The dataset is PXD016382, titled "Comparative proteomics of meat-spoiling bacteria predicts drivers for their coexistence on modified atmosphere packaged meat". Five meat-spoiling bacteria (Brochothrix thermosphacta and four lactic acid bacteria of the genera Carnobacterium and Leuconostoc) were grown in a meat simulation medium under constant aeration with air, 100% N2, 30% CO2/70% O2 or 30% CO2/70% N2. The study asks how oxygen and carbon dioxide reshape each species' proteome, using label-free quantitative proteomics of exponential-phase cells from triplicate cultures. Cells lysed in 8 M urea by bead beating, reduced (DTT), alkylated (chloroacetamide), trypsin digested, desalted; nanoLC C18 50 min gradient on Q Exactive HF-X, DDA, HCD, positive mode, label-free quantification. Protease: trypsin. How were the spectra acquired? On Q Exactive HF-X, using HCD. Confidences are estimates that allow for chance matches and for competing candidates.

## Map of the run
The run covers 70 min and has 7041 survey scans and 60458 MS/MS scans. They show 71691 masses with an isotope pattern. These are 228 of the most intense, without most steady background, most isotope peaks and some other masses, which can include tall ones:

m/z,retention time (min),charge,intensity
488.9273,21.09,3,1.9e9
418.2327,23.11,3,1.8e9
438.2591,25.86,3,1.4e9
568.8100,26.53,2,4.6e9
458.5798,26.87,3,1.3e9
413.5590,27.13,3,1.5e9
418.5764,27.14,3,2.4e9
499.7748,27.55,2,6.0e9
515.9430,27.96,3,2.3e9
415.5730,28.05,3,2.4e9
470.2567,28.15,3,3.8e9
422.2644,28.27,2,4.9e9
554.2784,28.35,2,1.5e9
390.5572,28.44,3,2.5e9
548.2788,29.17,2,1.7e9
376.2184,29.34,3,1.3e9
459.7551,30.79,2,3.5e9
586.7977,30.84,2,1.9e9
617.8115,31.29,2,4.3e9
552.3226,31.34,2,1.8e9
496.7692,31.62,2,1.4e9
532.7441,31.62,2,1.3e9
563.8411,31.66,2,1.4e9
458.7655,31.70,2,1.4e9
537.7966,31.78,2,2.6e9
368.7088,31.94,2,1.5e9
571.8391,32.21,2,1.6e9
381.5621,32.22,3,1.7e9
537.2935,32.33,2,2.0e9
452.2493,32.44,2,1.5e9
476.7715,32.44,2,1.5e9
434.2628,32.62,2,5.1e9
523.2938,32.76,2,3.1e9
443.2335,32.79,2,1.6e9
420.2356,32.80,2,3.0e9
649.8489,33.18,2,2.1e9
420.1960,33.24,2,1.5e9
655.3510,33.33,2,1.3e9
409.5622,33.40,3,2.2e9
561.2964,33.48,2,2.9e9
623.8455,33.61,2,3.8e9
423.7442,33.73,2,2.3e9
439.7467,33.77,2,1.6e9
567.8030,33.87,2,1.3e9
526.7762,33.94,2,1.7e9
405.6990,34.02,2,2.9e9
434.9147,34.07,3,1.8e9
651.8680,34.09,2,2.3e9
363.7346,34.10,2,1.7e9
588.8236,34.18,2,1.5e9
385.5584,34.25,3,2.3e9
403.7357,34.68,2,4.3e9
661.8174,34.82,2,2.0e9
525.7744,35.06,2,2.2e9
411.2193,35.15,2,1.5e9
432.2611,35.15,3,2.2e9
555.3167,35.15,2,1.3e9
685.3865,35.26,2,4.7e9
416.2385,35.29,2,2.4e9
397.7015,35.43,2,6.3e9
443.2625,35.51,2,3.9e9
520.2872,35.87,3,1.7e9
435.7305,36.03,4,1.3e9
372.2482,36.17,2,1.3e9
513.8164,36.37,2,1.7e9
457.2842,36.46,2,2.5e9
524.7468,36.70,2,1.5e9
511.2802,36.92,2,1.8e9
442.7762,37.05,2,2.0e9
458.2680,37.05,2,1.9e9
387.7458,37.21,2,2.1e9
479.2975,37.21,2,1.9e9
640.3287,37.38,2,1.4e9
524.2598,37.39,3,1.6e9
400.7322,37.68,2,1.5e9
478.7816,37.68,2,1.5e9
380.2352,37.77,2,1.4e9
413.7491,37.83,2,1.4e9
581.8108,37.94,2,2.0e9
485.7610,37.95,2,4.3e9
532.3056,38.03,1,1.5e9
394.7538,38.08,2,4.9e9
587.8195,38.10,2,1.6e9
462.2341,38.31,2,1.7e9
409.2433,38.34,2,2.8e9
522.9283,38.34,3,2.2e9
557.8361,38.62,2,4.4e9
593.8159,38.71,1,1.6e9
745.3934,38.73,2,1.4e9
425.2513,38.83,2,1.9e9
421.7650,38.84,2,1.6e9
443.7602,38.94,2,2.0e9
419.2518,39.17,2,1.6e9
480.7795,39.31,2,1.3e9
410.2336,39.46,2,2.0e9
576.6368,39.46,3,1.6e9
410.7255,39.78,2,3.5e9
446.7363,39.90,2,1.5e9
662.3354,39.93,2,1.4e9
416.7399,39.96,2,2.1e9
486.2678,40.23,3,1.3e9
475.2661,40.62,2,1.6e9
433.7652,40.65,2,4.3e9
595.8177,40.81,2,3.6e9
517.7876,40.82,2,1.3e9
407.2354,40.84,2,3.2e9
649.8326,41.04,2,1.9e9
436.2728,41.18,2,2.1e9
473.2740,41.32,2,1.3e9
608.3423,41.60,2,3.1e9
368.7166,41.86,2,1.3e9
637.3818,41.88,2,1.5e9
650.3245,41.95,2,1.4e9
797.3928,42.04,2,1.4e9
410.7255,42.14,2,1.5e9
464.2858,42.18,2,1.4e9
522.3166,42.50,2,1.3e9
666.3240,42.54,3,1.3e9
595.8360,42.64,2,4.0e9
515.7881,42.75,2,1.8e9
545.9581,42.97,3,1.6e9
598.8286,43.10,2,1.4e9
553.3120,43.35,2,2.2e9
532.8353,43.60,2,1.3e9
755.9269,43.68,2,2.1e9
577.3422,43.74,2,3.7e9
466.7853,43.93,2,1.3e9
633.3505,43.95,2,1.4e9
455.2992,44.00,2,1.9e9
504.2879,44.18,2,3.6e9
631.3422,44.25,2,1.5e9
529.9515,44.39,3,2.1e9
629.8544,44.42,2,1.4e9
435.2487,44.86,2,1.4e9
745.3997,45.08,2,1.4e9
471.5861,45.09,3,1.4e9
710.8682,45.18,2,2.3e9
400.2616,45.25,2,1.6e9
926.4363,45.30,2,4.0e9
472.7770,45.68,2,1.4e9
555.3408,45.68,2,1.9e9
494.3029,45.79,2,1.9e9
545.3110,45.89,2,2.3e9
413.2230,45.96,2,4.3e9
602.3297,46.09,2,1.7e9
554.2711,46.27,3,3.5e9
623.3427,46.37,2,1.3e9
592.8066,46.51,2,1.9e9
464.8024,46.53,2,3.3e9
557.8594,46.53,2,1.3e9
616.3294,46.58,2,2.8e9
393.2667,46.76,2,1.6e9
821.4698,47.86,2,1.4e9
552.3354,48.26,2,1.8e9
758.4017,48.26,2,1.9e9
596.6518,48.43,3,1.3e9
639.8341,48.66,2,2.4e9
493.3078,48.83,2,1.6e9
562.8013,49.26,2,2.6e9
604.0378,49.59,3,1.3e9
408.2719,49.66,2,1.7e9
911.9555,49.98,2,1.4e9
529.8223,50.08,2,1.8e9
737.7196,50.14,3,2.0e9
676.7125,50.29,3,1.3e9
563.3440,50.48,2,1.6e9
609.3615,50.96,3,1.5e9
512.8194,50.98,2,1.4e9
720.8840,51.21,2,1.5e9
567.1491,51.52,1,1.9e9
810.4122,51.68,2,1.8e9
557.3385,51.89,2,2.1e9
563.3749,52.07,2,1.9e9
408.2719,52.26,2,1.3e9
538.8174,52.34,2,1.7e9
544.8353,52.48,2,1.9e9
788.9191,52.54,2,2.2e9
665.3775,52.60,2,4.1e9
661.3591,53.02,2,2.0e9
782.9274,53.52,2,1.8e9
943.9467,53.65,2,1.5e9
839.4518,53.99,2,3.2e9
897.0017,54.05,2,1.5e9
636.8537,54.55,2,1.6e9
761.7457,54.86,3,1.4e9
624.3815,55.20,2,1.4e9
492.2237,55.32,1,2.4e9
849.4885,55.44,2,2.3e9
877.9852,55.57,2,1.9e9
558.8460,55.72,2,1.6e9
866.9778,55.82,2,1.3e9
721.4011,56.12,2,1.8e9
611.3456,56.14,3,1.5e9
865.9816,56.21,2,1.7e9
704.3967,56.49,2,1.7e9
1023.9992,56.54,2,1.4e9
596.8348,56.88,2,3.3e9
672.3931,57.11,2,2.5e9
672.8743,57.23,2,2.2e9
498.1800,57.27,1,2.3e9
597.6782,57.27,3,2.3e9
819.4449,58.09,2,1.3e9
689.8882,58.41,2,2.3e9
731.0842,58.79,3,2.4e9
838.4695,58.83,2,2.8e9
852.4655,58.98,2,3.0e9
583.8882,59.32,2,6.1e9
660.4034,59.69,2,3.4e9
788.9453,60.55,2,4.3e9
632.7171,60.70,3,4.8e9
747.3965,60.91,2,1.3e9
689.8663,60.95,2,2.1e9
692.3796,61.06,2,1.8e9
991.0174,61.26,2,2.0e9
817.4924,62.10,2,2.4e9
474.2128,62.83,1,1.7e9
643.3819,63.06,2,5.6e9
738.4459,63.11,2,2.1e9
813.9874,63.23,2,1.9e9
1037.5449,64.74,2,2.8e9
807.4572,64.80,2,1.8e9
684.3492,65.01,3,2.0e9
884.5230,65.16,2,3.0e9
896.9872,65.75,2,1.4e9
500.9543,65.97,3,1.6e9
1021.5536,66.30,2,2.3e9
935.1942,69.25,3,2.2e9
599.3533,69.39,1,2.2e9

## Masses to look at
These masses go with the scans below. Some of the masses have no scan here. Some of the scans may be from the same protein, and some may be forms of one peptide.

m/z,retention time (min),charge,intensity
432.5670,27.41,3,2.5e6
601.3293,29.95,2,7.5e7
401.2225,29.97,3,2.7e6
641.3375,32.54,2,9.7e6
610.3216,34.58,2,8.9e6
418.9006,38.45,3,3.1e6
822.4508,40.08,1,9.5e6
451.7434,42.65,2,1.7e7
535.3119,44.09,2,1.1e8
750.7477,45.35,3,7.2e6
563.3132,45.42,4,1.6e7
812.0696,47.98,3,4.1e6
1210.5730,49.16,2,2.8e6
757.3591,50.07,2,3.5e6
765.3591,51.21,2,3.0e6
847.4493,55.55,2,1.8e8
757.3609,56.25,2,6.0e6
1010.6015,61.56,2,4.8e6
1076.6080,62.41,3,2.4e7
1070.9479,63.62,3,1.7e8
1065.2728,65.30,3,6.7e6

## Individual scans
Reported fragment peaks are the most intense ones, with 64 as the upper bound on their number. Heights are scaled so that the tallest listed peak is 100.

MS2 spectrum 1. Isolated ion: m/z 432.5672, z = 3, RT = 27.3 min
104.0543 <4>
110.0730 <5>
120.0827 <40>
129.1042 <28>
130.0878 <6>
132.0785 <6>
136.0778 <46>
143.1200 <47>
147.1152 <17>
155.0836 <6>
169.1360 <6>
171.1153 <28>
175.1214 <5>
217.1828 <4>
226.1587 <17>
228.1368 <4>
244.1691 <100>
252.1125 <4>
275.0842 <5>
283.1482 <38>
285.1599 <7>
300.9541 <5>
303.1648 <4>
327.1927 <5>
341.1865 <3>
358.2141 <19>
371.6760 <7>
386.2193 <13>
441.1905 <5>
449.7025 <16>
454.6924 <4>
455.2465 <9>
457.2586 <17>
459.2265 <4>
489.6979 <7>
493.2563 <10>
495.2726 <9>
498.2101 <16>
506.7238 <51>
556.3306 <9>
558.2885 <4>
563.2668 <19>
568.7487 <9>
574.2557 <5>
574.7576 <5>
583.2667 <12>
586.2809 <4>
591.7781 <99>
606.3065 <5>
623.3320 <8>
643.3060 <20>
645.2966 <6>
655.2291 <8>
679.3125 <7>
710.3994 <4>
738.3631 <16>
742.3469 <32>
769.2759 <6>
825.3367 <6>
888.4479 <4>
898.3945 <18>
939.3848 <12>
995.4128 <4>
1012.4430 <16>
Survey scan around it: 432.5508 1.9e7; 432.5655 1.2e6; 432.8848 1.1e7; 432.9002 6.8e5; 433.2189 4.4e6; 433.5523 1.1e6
Putative peptide: (cam)-RPGSMGPVAPNR, 35%
Source protein: Large ribosomal subunit protein uL3 (rplC, A0A1D2JVA2), if the peptide is right
Peaks accounted for: 104.0543: immonium M; 175.1214: y1; 327.1927: y6^2; 386.2193: y3; 455.2465: b4; 457.2586: y4; 493.2563: y10^2; 556.3306: y5; 558.2885: a5; 586.2809: b5; 643.3060: b6; 710.3994: y7

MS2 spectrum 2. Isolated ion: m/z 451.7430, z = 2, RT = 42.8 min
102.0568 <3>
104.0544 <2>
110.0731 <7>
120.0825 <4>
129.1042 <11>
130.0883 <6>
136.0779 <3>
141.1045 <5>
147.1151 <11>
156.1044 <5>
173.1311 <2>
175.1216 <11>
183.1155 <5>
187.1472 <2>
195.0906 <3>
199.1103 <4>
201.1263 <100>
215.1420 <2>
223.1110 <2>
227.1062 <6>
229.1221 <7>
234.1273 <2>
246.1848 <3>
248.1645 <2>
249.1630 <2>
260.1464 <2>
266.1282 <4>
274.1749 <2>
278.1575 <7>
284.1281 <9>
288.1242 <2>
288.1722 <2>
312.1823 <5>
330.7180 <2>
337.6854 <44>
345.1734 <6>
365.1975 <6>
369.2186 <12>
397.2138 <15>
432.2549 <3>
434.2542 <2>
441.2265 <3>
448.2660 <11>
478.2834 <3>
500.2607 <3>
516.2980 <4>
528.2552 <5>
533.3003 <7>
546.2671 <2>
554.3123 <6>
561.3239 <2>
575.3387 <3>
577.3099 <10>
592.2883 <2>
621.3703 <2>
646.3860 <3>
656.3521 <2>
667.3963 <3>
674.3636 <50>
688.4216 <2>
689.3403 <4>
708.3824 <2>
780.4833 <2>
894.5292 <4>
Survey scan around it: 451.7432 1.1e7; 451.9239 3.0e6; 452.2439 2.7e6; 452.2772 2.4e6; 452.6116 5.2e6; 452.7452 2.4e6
Putative peptide: DIPEGIMK, 99%
Source protein: Acetyl-coenzyme A carboxylase carboxyl transferase subunit beta (accD, A0A291C1B9)
Peaks accounted for: 102.0568: immonium E; 104.0544: immonium M; 129.1042: y1-H2O; 130.0883: y1-NH3; 147.1151: y1; 199.1103: internal-PE-CO; 201.1263: a2; 227.1062: internal-PE; 229.1221: b2; 260.1464: y2-H2O; 278.1575: y2; 284.1281: internal-PEG; 337.6854: y6^2; 397.2138: internal-IPEG; 448.2660: y4; 528.2552: internal-PEGIM; 577.3099: y5; 656.3521: y6-H2O; 674.3636: y6

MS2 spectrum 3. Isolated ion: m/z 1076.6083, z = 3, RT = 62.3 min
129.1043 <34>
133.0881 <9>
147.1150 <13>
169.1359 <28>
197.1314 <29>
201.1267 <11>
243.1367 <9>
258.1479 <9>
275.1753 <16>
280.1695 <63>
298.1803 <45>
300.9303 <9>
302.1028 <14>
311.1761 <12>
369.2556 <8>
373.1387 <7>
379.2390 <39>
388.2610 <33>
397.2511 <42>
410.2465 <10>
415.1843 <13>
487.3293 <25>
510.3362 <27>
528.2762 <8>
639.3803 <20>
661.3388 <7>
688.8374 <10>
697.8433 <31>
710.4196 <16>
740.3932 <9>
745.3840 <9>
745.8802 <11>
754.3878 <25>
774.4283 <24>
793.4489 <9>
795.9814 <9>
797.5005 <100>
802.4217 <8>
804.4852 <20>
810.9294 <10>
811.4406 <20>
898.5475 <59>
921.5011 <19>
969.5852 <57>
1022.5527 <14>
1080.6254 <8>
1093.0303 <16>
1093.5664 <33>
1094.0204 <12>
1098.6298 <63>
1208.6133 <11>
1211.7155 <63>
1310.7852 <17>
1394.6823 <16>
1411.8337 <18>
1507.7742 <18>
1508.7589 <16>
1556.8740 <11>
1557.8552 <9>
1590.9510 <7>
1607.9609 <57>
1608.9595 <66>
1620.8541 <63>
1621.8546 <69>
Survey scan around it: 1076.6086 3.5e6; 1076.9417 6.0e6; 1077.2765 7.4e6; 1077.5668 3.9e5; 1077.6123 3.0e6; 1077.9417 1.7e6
Putative peptide: KVGM(ox)TQIFTAN(deam)GELIPVTVIEATPNVVLQK, 95%
Source protein: Large ribosomal subunit protein uL3 (rplC, A0A1D2JVA2)
Peaks accounted for: 129.1043: y1-H2O; 147.1150: y1; 169.1359: internal-PV-CO; 197.1314: internal-PV; 201.1267: internal-VT; 243.1367: internal-EL; 258.1479: y2-NH3; 275.1753: y2; 280.1695: internal-PVT-H2O; 298.1803: internal-PVT; 302.1028: internal-N(deam)GE; 311.1761: internal-PNV; 373.1387: internal-AN(deam)GE; 388.2610: y3; 397.2511: internal-PVTV; 410.2465: internal-PNVV; 487.3293: y4; 510.3362: internal-PVTVI; 639.3803: internal-PVTVIE; 661.3388: b6; 688.8374: b13-H2O^2; 697.8433: b13^2; 745.3840: b14-H2O^2; 745.8802: b14-NH3^2; 754.3878: b14^2; 774.4283: b7; 797.5005: y7; 802.4217: b15-NH3^2; 804.4852: y15^2; 810.9294: b15^2; 898.5475: y8; 921.5011: b8; 969.5852: y9; 1022.5527: b9; 1080.6254: y10-H2O; 1098.6298: y10; 1208.6133: b11; 1211.7155: y11; 1310.7852: y12; 1394.6823: b13; 1411.8337: y13; 1507.7742: b14; 1607.9609: y15; 1608.9595: y15+i; 1620.8541: b15; 1621.8546: b15+i

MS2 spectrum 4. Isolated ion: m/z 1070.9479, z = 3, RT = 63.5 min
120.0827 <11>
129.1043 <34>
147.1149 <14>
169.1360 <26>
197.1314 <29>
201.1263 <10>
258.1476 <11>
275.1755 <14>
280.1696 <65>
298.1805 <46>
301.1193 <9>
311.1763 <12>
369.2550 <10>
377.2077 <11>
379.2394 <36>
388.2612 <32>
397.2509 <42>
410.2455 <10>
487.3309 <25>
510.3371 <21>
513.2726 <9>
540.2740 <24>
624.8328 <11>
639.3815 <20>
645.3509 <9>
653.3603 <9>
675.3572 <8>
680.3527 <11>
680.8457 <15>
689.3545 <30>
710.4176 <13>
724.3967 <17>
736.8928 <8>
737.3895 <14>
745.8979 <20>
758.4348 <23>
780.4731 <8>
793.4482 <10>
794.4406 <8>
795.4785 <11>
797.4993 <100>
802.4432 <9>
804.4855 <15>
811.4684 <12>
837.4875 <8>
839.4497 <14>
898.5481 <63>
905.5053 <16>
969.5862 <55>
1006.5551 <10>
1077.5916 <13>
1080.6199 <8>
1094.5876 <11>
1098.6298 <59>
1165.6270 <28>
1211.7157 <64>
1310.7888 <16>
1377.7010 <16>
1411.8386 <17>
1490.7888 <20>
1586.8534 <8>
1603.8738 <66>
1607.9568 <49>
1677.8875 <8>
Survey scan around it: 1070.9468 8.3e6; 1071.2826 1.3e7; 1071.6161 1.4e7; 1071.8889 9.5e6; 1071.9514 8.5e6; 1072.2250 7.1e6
Compared with scan 3, the neutral mass is about 16.98 Da lighter. Shared peaks include scan 3's y8, y9, y10, y11, y12, y13, y15 and y15^2. Shifted by that mass, divided by the ion's charge: that scan's b13 to 1377.7010, b13^2 to 689.3545, b14 to 1490.7888, b14^2 to 745.8979, b15 to 1603.8738.
Putative peptide: KVGMTQIFTANGELIPVTVIEATPNVVLQK, 99%
Source protein: Large ribosomal subunit protein uL3 (rplC, A0A1D2JVA2)
Peaks accounted for: 120.0827: immonium F; 129.1043: y1-H2O; 147.1149: y1; 169.1360: internal-PV-CO; 197.1314: internal-PV; 201.1263: internal-VT; 258.1476: y2-NH3; 275.1755: y2; 280.1696: internal-PVT-H2O; 298.1805: internal-PVT; 301.1193: internal-NGE; 311.1763: internal-PNV; 388.2612: y3; 397.2509: internal-PVTV; 410.2455: internal-PNVV; 487.3309: y4; 510.3371: internal-PVTVI; 624.8328: b12^2; 639.3815: internal-PVTVIE; 645.3509: b6; 680.3527: b13-H2O^2; 680.8457: b13-NH3^2; 689.3545: b13^2; 736.8928: b14-H2O^2; 737.3895: b14-NH3^2; 745.8979: b14^2; 758.4348: b7; 780.4731: y7-NH3; 795.4785: y15-H2O^2; 797.4993: y7; 802.4432: b15^2; 804.4855: y15^2; 898.5481: y8; 905.5053: b8; 969.5862: y9; 1006.5551: b9; 1077.5916: b10; 1080.6199: y10-H2O; 1098.6298: y10; 1211.7157: y11; 1310.7888: y12; 1377.7010: b13; 1411.8386: y13; 1490.7888: b14; 1586.8534: b15-NH3; 1603.8738: b15; 1607.9568: y15

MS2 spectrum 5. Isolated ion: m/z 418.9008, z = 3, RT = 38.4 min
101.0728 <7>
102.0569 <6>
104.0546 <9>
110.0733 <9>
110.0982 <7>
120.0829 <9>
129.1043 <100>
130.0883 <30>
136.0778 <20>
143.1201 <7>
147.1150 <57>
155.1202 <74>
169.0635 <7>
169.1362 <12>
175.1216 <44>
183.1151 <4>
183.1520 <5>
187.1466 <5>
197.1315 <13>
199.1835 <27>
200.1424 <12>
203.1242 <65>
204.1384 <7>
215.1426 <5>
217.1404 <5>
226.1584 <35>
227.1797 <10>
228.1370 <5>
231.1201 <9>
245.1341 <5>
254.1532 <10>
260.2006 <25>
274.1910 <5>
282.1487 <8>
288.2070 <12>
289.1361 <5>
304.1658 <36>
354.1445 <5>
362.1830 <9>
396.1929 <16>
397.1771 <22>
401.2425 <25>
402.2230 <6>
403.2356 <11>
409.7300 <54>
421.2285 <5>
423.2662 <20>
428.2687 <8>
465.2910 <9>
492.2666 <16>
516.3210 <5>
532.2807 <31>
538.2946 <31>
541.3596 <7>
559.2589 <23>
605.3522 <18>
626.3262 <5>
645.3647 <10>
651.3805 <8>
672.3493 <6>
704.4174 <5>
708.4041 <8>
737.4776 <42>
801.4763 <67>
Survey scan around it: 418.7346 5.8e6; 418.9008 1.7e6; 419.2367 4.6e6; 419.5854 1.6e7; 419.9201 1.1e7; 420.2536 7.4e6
Putative peptide: SEHLTAENIIK, 90%
Source protein: RidA family protein (CNY62_07760, A0A1D2LKI5)
Peaks accounted for: 110.0733: immonium H; 130.0883: y1-NH3; 147.1150: y1; 187.1466: y3^2; 260.2006: y2; 354.1445: b3

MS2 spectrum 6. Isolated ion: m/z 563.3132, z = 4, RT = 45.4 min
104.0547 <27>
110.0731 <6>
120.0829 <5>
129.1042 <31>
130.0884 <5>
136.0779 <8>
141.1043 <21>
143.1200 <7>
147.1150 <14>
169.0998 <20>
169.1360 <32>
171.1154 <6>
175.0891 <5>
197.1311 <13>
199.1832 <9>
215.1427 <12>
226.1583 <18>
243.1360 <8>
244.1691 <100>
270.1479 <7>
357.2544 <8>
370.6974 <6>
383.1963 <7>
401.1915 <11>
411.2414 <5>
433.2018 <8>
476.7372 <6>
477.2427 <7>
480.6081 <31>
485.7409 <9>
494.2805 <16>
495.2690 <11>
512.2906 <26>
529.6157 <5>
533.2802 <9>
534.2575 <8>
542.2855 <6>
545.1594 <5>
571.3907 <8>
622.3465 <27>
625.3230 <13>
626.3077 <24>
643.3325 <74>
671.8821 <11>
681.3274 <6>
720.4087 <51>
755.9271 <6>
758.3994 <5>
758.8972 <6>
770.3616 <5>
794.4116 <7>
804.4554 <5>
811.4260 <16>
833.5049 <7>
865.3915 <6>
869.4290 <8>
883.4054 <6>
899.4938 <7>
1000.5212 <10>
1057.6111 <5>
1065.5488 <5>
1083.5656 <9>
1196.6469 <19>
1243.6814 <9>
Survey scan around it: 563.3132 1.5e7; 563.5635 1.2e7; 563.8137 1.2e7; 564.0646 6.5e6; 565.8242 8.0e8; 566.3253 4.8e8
Putative peptide: KNPATMPAPVGEYSHVTIIPK, 99%
Source protein: RidA family protein (CNY62_07760, A0A1D2LKI5)
Peaks accounted for: 104.0547: immonium M; 110.0731: immonium H; 129.1042: y1-H2O; 130.0884: y1-NH3; 136.0779: immonium Y; 141.1043: internal-PA-CO; 147.1150: y1; 169.0998: internal-PA; 169.1360: internal-PV-CO; 197.1311: internal-PV; 215.1427: internal-TI; 226.1583: y2-H2O; 244.1691: y2; 270.1479: internal-PAT; 357.2544: y3; 370.6974: b7^2; 383.1963: internal-PVGE; 401.1915: internal-PATM; 411.2414: b4; 480.6081: y13^3; 494.2805: b5-H2O; 495.2690: b10-H2O^2; 512.2906: b5; 571.3907: y5; 622.3465: y11^2; 625.3230: b6-H2O; 626.3077: b6-NH3; 643.3325: b6; 671.8821: y12^2; 720.4087: y13^2; 755.9271: y14^2; 804.4554: y15^2; 811.4260: b8; 1057.6111: y9; 1243.6814: y11

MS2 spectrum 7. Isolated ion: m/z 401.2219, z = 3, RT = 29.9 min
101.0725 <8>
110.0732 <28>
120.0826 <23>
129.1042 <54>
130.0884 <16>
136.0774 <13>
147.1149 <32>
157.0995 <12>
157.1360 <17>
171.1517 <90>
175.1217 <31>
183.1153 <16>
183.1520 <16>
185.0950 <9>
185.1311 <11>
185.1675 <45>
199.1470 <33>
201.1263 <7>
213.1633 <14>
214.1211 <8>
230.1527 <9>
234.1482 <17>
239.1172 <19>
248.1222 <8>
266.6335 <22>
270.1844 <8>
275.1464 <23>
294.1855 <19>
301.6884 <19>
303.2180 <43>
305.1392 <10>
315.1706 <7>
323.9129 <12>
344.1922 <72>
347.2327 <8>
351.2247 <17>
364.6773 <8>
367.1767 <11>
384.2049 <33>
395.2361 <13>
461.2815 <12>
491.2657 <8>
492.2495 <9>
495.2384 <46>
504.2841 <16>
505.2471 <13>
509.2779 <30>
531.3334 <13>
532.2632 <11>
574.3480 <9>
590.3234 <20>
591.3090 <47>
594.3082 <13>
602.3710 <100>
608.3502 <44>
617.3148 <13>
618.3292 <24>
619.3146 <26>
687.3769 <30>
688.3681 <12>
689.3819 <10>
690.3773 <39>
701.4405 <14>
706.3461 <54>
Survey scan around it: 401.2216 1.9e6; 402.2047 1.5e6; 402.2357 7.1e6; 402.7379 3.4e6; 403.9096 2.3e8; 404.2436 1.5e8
Putative peptide: HTQQVVNTFK, 99%
Source protein: RidA family protein (CNY62_07760, A0A1D2LKI5)
Peaks accounted for: 101.0725: immonium Q; 110.0732: immonium H; 120.0826: immonium F; 129.1042: y1-H2O; 130.0884: y1-NH3; 147.1149: y1; 239.1172: b2; 248.1222: b4^2; 294.1855: y2; 315.1706: internal-VNT; 367.1767: b3; 395.2361: y3; 491.2657: y4-H2O; 492.2495: y4-NH3; 495.2384: b4; 509.2779: y4; 594.3082: b5; 608.3502: y5

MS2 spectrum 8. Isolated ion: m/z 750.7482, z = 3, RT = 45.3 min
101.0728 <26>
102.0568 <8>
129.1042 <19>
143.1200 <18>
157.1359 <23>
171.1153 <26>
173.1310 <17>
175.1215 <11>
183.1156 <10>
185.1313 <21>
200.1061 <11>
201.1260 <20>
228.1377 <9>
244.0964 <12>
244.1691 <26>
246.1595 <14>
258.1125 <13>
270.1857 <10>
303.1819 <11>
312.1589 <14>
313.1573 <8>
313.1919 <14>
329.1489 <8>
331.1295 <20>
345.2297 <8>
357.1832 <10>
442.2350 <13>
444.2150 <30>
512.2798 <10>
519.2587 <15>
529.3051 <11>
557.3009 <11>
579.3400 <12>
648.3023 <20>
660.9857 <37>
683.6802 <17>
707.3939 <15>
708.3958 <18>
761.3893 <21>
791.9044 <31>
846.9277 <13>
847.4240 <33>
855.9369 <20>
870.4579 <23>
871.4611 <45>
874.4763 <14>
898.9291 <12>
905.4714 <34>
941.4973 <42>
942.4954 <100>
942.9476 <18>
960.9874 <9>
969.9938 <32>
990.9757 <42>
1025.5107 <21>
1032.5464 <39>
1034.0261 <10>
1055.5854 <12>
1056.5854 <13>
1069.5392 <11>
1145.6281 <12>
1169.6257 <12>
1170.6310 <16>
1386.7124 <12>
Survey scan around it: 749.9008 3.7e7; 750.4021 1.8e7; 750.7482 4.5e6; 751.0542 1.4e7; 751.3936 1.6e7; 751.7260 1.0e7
Putative peptide: KNPATMPAPVGEYSHVTIIPK, 60%; alternatively AILITSEGAFKYFTQAYGLR selected as M+1, 15%
Source protein: RidA family protein (CNY62_07760, A0A1D2LKI5), if the peptide is right
Fragments explained for the first candidate: 244.1691: y2; 313.1573: b6-H2O^2; 512.2798: b5; 529.3051: y9^2; 1169.6257: y10-NH3; 1170.6310: y10-NH3+i

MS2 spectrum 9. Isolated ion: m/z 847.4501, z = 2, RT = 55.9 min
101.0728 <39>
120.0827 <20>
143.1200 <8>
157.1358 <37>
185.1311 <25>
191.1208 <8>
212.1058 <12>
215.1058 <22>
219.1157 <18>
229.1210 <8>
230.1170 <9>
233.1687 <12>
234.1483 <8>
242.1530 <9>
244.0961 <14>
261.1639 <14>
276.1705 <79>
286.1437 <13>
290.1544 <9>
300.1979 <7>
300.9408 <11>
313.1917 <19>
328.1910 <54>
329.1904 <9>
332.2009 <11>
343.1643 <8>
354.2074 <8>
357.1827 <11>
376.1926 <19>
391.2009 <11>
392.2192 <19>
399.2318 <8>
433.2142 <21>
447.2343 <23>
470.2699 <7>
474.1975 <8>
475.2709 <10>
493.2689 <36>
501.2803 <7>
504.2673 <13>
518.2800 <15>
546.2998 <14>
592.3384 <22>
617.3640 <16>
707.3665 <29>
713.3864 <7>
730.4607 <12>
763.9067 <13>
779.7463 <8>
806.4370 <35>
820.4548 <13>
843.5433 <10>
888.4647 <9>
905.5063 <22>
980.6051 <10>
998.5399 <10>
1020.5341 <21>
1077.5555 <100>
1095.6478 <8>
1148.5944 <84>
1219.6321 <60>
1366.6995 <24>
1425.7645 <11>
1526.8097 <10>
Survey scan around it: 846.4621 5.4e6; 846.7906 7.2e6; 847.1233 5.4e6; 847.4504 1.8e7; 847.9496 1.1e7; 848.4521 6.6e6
Putative peptide: VDIFAAGDVVDVTGTSK, 99%
Source protein: Large ribosomal subunit protein uL3 (rplC, A0A1D2JVA2)
Peaks accounted for: 120.0827: immonium F; 191.1208: internal-FA-CO; 215.1058: b2; 219.1157: internal-FA; 229.1210: internal-DI; 233.1687: internal-IF-CO; 234.1483: y2; 244.0961: internal-AGD; 261.1639: internal-IF; 290.1544: internal-FAA; 300.1979: a3; 328.1910: b3; 332.2009: internal-IFA; 343.1643: internal-AGDV; 376.1926: internal-DIF; 392.2192: y4; 493.2689: y5; 546.2998: b5; 592.3384: y6; 707.3665: y7; 806.4370: y8; 888.4647: b9; 905.5063: y9; 1020.5341: y10; 1077.5555: y11; 1148.5944: y12; 1219.6321: y13; 1366.6995: y14
Looks chimeric with: ALQTEGGEILTGGTDNHLLLLDTR, 3+, precursor 846.46. Ions: 185.1311: b2; 276.1705: y2; 313.1917: b3; 391.2009: y3; 730.4607: y6; 843.5433: y7; 980.6051: y8

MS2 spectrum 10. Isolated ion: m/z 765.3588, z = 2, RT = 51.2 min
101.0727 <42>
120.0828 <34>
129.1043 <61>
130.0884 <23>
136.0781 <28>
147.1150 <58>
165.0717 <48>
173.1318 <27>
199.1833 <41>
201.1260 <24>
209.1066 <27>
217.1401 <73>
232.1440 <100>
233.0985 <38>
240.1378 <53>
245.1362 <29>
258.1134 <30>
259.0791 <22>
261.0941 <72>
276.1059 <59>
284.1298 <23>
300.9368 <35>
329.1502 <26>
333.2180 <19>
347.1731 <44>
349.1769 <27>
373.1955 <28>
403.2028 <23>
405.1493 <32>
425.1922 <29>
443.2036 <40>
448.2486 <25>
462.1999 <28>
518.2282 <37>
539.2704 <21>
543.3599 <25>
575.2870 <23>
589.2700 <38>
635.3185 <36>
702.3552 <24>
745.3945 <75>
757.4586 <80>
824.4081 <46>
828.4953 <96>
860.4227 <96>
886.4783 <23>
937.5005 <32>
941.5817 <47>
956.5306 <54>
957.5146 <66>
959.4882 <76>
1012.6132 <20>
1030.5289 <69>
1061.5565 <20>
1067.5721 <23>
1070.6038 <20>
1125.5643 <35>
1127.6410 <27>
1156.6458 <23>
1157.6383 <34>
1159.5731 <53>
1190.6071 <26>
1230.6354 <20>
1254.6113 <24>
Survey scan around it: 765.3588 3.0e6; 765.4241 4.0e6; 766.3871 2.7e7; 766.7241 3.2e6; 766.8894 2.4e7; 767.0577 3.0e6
Putative peptide: M(ox)QEGMLSLM(ox)QMAK, 60%; alternatively M(ox)QEGMLSLMQM(ox)AK, 30%
Source protein: Acetyl-coenzyme A carboxylase carboxyl transferase subunit beta (accD, A0A291C1B9)
Fragments explained for the first candidate: 101.0727: immonium Q; 129.1043: y1-H2O; 130.0884: y1-NH3; 147.1150: y1; 201.1260: y2-NH3; 259.0791: b2-NH3; 276.1059: b2; 405.1493: b3; 824.4081: y7; 937.5005: y8; 1125.5643: y10; 1190.6071: y11-CH4SO; 1254.6113: y11

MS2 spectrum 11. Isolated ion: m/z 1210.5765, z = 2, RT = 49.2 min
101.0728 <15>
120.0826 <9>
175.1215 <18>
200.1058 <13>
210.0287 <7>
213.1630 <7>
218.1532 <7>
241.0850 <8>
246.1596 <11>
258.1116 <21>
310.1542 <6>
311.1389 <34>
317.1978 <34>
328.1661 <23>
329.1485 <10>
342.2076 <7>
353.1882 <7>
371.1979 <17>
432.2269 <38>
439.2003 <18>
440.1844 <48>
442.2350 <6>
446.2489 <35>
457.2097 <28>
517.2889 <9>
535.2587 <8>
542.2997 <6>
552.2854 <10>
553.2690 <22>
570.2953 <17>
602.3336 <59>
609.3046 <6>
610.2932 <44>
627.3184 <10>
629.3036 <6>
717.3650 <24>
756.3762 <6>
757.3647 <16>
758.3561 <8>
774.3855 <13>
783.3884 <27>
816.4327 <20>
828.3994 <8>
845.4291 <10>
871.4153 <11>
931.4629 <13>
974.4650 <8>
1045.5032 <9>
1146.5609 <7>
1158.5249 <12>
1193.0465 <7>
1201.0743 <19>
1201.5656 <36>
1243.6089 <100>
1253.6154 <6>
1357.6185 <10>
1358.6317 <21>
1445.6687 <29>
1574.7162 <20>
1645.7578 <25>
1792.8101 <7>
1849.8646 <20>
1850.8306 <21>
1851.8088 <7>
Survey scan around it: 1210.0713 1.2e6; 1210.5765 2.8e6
Putative peptide: QAQELGFAESDPTNDVDGIDAAR selected as M+1, 90%
Peaks accounted for: 101.0728: a1; 120.0826: immonium F; 175.1215: y1; 200.1058: b2; 246.1596: y2; 258.1116: internal-QE; 310.1542: b3-H2O; 311.1389: b3-NH3; 317.1978: y3; 328.1661: b3; 329.1485: internal-AQE; 353.1882: internal-QEL-H2O; 371.1979: internal-QEL; 432.2269: y4; 439.2003: b4-H2O; 440.1844: b4-NH3; 442.2350: internal-AQEL; 457.2097: b4; 542.2997: a5; 552.2854: b5-H2O; 553.2690: b5-NH3; 570.2953: b5; 602.3336: y6; 609.3046: b6-H2O; 610.2932: b6-NH3; 627.3184: b6; 717.3650: y7; 756.3762: b7-H2O; 757.3647: b7-NH3; 774.3855: b7; 816.4327: y8; 828.3994: b8-NH3; 845.4291: b8; 931.4629: y9; 974.4650: b9; 1045.5032: y10; 1146.5609: y11; 1158.5249: b11-H2O; 1201.0743: precursor-H2O^2; 1201.5656: precursor-NH3^2; 1243.6089: y12; 1357.6185: b13-NH3; 1358.6317: y13; 1445.6687: y14; 1574.7162: y15; 1645.7578: y16; 1792.8101: y17; 1849.8646: y18

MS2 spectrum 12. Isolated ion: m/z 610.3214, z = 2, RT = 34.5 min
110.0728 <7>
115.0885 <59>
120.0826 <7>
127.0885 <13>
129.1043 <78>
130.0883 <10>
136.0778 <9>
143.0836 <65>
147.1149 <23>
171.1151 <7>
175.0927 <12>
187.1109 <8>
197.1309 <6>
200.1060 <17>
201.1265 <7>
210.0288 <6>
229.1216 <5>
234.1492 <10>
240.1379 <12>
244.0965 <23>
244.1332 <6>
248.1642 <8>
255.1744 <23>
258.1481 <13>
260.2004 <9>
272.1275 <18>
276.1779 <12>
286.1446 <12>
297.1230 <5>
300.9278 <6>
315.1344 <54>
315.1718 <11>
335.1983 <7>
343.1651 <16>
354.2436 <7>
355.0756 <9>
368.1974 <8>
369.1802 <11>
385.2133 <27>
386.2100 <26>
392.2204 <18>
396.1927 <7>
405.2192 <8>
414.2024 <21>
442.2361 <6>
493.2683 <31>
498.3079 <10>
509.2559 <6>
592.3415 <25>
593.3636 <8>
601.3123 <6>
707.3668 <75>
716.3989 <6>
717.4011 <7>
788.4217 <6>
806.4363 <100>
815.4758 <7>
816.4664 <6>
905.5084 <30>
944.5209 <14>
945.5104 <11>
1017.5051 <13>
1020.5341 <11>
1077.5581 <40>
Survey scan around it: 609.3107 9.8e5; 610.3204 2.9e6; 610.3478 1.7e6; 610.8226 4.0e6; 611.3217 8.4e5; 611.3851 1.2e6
Compared with scan 9, this peptide measures about 474.26 Da lighter. The peaks in common include scan 9's y4, y5, y6, y7, y8, y9, y10 and y11. Shifted by that mass: that scan's b9 to 414.2024 (b5 here).
Putative peptide: AAGDVVDVTGTSK, 99%
Source protein: Large ribosomal subunit protein uL3 (rplC, A0A1D2JVA2)
Peaks accounted for: 115.0885: a2; 129.1043: y1-H2O; 130.0883: y1-NH3; 143.0836: b2; 147.1149: y1; 200.1060: b3; 201.1265: internal-VT; 234.1492: y2; 240.1379: internal-VTG-H2O; 244.0965: internal-AGD; 258.1481: internal-VTG; 272.1275: internal-GDV; 297.1230: b4-H2O; 315.1344: b4; 335.1983: y3; 343.1651: internal-AGDV; 386.2100: a5; 392.2204: y4; 396.1927: b5-H2O; 414.2024: b5; 493.2683: y5; 592.3415: y6; 601.3123: precursor-H2O^2; 707.3668: y7; 788.4217: y8-H2O; 806.4363: y8; 905.5084: y9; 1020.5341: y10; 1077.5581: y11

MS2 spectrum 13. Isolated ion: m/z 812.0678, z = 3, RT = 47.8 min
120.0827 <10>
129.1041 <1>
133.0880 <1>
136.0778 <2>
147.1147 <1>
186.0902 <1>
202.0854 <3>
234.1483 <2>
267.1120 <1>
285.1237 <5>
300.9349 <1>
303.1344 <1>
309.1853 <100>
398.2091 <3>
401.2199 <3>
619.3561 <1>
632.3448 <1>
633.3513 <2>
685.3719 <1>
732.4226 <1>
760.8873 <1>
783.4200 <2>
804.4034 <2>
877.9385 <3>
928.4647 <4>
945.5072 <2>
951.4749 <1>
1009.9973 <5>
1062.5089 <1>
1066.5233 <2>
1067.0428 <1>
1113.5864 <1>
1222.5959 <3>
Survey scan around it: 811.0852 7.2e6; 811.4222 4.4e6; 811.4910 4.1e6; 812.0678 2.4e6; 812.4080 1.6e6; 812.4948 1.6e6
Putative peptide: NSTLYTFSGQIGVDHEGNIPER, 99%
Source protein: RidA family protein (CNY62_07760, A0A1D2LKI5)
Peaks accounted for: 120.0827: immonium F; 136.0778: immonium Y; 202.0854: b2; 285.1237: b3-H2O; 303.1344: b3; 398.2091: b4-H2O; 401.2199: y3; 685.3719: y6; 760.8873: y14^2; 804.4034: y15^2; 877.9385: y16^2; 928.4647: y17^2; 951.4749: y8; 1009.9973: y18^2; 1222.5959: y11

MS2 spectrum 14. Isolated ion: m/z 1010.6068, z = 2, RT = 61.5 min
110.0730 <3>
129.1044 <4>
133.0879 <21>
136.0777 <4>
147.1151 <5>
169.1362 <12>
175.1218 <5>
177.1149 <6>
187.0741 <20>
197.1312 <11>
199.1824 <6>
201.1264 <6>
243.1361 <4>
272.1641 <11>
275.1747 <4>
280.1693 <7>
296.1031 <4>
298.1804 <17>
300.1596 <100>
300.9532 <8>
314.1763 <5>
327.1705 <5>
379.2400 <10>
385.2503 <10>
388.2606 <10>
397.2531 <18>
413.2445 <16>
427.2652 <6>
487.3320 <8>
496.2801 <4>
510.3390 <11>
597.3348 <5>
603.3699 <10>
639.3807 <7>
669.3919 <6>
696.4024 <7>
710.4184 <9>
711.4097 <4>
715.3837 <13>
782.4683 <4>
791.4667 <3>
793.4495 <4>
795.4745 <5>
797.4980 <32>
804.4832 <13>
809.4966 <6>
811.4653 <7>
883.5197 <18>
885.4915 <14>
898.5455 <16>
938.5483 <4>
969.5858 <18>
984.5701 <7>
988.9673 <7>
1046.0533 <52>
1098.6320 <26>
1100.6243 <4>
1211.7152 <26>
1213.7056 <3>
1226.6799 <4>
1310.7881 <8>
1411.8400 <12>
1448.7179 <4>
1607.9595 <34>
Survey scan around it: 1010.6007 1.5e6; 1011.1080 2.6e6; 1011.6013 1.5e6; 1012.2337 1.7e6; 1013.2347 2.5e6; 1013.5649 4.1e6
Against scan 4, this peptide measures about 1190.62 Da lighter. Recurring here: scan 4's y8, y9, y10, y11, y12, y13, y15 and y15^2. Moved by the same mass: that scan's b13 to 187.0741 (b2 here), b14 to 300.1596 (b3 here), b15 to 413.2445 (b4 here).
Putative peptide: GELIPVTVIEATPNVVLQK, 99%
Source protein: Large ribosomal subunit protein uL3 (rplC, A0A1D2JVA2)
Peaks accounted for: 129.1044: y1-H2O; 147.1151: y1; 169.1362: internal-PV-CO; 187.0741: b2; 197.1312: internal-PV; 201.1264: internal-VT; 243.1361: internal-EL; 272.1641: a3; 275.1747: y2; 280.1693: internal-PVT-H2O; 298.1804: internal-PVT; 300.1596: b3; 314.1763: internal-IEA; 385.2503: a4; 388.2606: y3; 397.2531: internal-PVTV; 413.2445: b4; 487.3320: y4; 510.3390: internal-PVTVI; 639.3807: internal-PVTVIE; 710.4184: b7; 795.4745: y15-H2O^2; 797.4980: y7; 804.4832: y15^2; 898.5455: y8; 969.5858: y9; 1098.6320: y10; 1211.7152: y11; 1310.7881: y12; 1411.8400: y13; 1607.9595: y15

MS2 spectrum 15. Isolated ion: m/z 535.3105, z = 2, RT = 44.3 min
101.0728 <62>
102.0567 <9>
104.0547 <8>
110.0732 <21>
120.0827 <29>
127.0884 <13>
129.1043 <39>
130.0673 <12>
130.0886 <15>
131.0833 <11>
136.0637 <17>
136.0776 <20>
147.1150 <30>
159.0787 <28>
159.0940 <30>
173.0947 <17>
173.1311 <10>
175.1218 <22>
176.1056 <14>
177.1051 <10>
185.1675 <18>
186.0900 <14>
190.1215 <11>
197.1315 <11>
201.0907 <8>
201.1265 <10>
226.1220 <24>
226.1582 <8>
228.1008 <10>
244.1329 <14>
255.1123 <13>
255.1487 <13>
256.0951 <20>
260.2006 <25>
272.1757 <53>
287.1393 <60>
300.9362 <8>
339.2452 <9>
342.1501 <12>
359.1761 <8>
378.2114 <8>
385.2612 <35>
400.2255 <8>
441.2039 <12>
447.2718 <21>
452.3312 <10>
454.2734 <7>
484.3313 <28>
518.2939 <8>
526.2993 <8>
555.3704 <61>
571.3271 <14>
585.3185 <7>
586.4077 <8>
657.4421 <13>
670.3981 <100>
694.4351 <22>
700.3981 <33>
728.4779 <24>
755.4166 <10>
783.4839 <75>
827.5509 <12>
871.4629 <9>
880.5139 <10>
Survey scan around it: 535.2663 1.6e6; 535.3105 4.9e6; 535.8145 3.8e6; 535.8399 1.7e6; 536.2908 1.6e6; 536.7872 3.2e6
Putative peptide: TGQLDAVIPR, 99%
Source protein: Acetyl-coenzyme A carboxylase carboxyl transferase subunit beta (accD, A0A291C1B9)
Peaks accounted for: 101.0728: immonium Q; 131.0833: a2; 159.0787: b2; 175.1218: y1; 255.1487: y2-NH3; 272.1757: y2; 287.1393: b3; 385.2612: y3; 400.2255: b4; 447.2718: y8-H2O^2; 484.3313: y4; 555.3704: y5; 670.3981: y6; 783.4839: y7

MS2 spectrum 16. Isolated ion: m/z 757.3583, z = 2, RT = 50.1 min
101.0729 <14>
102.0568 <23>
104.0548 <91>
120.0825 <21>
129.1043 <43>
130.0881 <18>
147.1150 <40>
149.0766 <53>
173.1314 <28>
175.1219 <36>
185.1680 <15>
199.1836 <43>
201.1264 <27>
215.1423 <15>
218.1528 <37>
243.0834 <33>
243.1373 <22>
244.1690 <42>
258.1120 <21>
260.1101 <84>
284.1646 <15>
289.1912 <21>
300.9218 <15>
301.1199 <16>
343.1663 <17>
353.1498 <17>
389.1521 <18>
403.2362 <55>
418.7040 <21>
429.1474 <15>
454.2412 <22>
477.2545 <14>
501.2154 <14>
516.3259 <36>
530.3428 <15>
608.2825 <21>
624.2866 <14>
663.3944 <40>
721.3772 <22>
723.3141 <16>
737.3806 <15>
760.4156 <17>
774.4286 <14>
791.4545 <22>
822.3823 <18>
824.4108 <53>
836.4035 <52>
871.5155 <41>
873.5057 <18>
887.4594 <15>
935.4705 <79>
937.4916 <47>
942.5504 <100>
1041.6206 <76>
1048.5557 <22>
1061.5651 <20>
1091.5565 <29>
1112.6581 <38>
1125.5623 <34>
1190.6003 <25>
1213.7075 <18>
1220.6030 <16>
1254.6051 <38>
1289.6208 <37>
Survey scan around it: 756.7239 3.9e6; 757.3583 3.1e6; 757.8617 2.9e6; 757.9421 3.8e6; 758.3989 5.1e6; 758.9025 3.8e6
Putative peptide: MQEGMLSLM(ox)QMAK, 98%
Source protein: Acetyl-coenzyme A carboxylase carboxyl transferase subunit beta (accD, A0A291C1B9)
Peaks accounted for: 101.0729: immonium Q; 102.0568: immonium E; 104.0548: immonium M; 129.1043: y1-H2O; 130.0881: y1-NH3; 147.1150: y1; 201.1264: y2-NH3; 218.1528: y2; 243.0834: b2-NH3; 260.1101: b2; 389.1521: b3; 429.1474: b4-NH3; 477.2545: y4; 624.2866: y5; 737.3806: y6; 760.4156: y7-CH4SO; 824.4108: y7; 937.4916: y8; 1061.5651: y10-CH4SO; 1125.5623: y10; 1190.6003: y11-CH4SO; 1254.6051: y11
Looks chimeric with: LSTTAVANQVELIR, 2+, precursor 757.94. Ions: 175.1219: y1; 871.5155: y7; 942.5504: y8; 1041.6206: y9; 1112.6581: y10; 1213.7075: y11

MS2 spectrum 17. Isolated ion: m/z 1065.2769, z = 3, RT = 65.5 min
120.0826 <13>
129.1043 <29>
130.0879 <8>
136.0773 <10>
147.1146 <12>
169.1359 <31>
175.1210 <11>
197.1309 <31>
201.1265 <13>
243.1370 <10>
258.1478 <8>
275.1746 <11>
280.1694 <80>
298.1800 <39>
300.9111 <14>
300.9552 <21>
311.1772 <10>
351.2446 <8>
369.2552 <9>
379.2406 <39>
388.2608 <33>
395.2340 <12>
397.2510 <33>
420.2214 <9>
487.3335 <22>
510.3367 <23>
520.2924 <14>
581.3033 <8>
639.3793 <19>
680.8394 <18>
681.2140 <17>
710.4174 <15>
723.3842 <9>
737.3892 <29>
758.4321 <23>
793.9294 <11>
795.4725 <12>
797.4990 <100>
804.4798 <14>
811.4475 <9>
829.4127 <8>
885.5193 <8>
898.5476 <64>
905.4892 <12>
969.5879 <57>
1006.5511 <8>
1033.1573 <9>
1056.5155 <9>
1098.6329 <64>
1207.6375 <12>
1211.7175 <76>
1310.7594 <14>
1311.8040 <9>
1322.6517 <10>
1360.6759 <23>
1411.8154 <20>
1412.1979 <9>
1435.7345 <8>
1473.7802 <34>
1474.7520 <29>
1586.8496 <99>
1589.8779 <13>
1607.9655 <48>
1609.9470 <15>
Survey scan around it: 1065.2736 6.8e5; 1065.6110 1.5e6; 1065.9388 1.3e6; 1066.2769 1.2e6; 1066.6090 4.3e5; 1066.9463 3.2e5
Relative to scan 4, the neutral mass is about 17.01 Da lighter. The peaks in common include that scan's y7, y8, y9, y10, y11, y13, y15 and y15^2. Moved by the same mass, divided by the ion's charge: that scan's b13 to 1360.6759, b13^2 to 680.8394, b14 to 1473.7802, b14^2 to 737.3892, b15 to 1586.8496.
Putative peptide: KVGMTQIFTAN(-nh3)GELIPVTVIEATPNVVLQK, 70%
Source protein: Large ribosomal subunit protein uL3 (rplC, A0A1D2JVA2), if the peptide is right
Peaks accounted for: 120.0826: immonium F; 129.1043: y1-H2O; 130.0879: y1-NH3; 147.1146: y1; 169.1359: internal-PV-CO; 197.1309: internal-PV; 201.1265: internal-VT; 243.1370: internal-EL; 258.1478: y2-NH3; 275.1746: y2; 280.1694: internal-PVT-H2O; 298.1800: internal-PVT; 311.1772: internal-PNV; 388.2608: y3; 397.2510: internal-PVTV; 487.3335: y4; 510.3367: internal-PVTVI; 639.3793: internal-PVTVIE; 680.8394: b13^2; 737.3892: b14^2; 758.4321: b7; 793.9294: b15^2; 795.4725: y15-H2O^2; 797.4990: y7; 804.4798: y15^2; 898.5476: y8; 969.5879: y9; 1006.5511: b9; 1098.6329: y10; 1211.7175: y11; 1360.6759: b13; 1411.8154: y13; 1473.7802: b14; 1586.8496: b15; 1607.9655: y15

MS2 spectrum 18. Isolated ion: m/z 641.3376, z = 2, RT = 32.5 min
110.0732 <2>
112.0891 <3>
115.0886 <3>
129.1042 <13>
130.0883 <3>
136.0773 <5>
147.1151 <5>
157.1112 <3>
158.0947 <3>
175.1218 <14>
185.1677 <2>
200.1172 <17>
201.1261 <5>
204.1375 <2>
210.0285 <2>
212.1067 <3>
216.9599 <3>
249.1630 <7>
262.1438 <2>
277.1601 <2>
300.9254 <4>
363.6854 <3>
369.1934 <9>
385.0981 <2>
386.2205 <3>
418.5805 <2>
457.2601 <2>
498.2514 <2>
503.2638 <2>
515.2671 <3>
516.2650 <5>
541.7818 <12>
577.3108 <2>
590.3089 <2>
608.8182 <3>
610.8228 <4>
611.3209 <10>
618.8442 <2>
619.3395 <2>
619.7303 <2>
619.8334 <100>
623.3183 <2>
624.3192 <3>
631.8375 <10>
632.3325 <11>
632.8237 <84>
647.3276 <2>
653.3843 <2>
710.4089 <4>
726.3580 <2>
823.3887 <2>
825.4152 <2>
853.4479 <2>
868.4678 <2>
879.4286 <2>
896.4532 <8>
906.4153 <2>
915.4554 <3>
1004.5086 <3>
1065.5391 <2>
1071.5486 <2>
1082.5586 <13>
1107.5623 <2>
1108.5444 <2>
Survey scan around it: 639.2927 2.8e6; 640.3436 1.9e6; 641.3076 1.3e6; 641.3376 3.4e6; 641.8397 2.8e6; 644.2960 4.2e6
Putative peptide: (carb)-RPGSMGPVAPNR, 35%
Source protein: Large ribosomal subunit protein uL3 (rplC, A0A1D2JVA2), if the peptide is right
Peaks accounted for: 112.0891: immonium R-NH3; 157.1112: y1-H2O; 158.0947: y1-NH3; 175.1218: y1; 200.1172: b1; 212.1067: internal-PN; 369.1934: y3-NH3; 386.2205: y3; 457.2601: y4; 541.7818: y11^2; 632.3325: precursor-H2O^2; 632.8237: precursor-NH3^2; 653.3843: y6; 710.4089: y7; 825.4152: b8; 879.4286: b9-NH3; 896.4532: b9; 1065.5391: y11-NH3; 1082.5586: y11; 1107.5623: b11

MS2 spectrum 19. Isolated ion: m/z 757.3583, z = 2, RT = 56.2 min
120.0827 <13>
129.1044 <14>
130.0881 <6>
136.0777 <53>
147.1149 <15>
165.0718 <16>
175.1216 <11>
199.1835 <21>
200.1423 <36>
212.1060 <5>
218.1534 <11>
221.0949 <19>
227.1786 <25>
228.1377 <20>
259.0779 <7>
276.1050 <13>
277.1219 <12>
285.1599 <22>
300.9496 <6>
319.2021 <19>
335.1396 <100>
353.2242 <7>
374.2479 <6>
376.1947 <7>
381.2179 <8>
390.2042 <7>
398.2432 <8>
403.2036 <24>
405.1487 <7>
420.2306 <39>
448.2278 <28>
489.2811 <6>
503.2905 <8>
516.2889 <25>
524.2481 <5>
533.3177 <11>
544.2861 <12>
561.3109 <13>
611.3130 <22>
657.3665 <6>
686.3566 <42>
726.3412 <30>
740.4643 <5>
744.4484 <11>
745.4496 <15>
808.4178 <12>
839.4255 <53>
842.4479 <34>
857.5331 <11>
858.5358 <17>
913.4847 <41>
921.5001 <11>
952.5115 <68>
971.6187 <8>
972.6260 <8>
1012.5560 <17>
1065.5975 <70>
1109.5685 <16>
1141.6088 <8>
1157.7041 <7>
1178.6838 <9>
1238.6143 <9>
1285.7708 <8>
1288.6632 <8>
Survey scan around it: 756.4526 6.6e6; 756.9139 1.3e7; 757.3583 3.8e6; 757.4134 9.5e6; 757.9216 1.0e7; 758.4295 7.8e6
Putative peptide: M(ox)QEGMLSLMQMAK, 90%
Source protein: Acetyl-coenzyme A carboxylase carboxyl transferase subunit beta (accD, A0A291C1B9)
Peaks accounted for: 129.1044: y1-H2O; 130.0881: y1-NH3; 147.1149: y1; 200.1423: y2-H2O; 212.1060: b2-CH4SO; 218.1534: y2; 259.0779: b2-NH3; 276.1050: b2; 405.1487: b3; 808.4178: y7; 921.5001: y8; 1109.5685: y10; 1238.6143: y11
Looks chimeric with: YGNILLLDYETAK, 2+, precursor 756.91. Ions: 221.0949: b2; 319.2021: y3; 335.1396: b3; 448.2278: b4; 561.3109: b5; 611.3130: y5; 726.3412: y6; 839.4255: y7; 952.5115: y8; 1065.5975: y9; 1178.6838: y10

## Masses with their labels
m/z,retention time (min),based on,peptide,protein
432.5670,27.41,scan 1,(cam)-RPGSMGPVAPNR (only a guess),"rplC, if the peptide is right"
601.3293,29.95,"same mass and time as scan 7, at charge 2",HTQQVVNTFK,RidA family protein (A0A1D2LKI5)
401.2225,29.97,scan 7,HTQQVVNTFK,RidA family protein (A0A1D2LKI5)
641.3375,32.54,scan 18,(carb)-RPGSMGPVAPNR (only a guess),"rplC, if the peptide is right"
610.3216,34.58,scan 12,AAGDVVDVTGTSK,rplC
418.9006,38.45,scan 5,SEHLTAENIIK,RidA family protein (A0A1D2LKI5)
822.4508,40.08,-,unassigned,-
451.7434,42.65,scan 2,DIPEGIMK,accD
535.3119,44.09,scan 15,TGQLDAVIPR,accD
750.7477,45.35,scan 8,KNPATMPAPVGEYSHVTIIPK (uncertain),"RidA family protein (A0A1D2LKI5), if the peptide is right"
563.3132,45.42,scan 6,KNPATMPAPVGEYSHVTIIPK,RidA family protein (A0A1D2LKI5)
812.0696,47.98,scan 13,NSTLYTFSGQIGVDHEGNIPER,RidA family protein (A0A1D2LKI5)
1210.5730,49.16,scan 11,QAQELGFAESDPTNDVDGIDAAR selected as M+1,-
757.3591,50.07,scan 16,MQEGMLSLM(ox)QMAK,accD
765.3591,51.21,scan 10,M(ox)QEGMLSLM(ox)QMAK (site uncertain),accD
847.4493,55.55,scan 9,VDIFAAGDVVDVTGTSK,rplC
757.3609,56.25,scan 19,M(ox)QEGMLSLMQMAK,accD
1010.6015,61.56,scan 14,GELIPVTVIEATPNVVLQK,rplC
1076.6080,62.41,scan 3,KVGM(ox)TQIFTAN(deam)GELIPVTVIEATPNVVLQK,rplC
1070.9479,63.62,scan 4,KVGMTQIFTANGELIPVTVIEATPNVVLQK,rplC
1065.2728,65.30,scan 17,KVGMTQIFTAN(-nh3)GELIPVTVIEATPNVVLQK (uncertain),"rplC, if the peptide is right"

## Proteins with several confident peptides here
- Scans 2, 10, 15, 16 and 19: 3 peptides of Acetyl-coenzyme A carboxylase carboxyl transferase subunit beta (accD, A0A291C1B9). These scans cover residues 11-18, 157-169 and 244-253 of its 273 residues.
- Scans 3, 4, 9, 12 and 14: 4 peptides of Large ribosomal subunit protein uL3 (rplC, A0A1D2JVA2). These scans cover residues 9-38 and 99-115 of its 208 residues. Scans 1, 17 and 18 may belong here too.
- Scans 5, 6, 7 and 13: 4 peptides of RidA family protein (CNY62_07760, A0A1D2LKI5). These scans cover residues 7-59 and 67-77 of its 130 residues. Scan 8 may belong here too.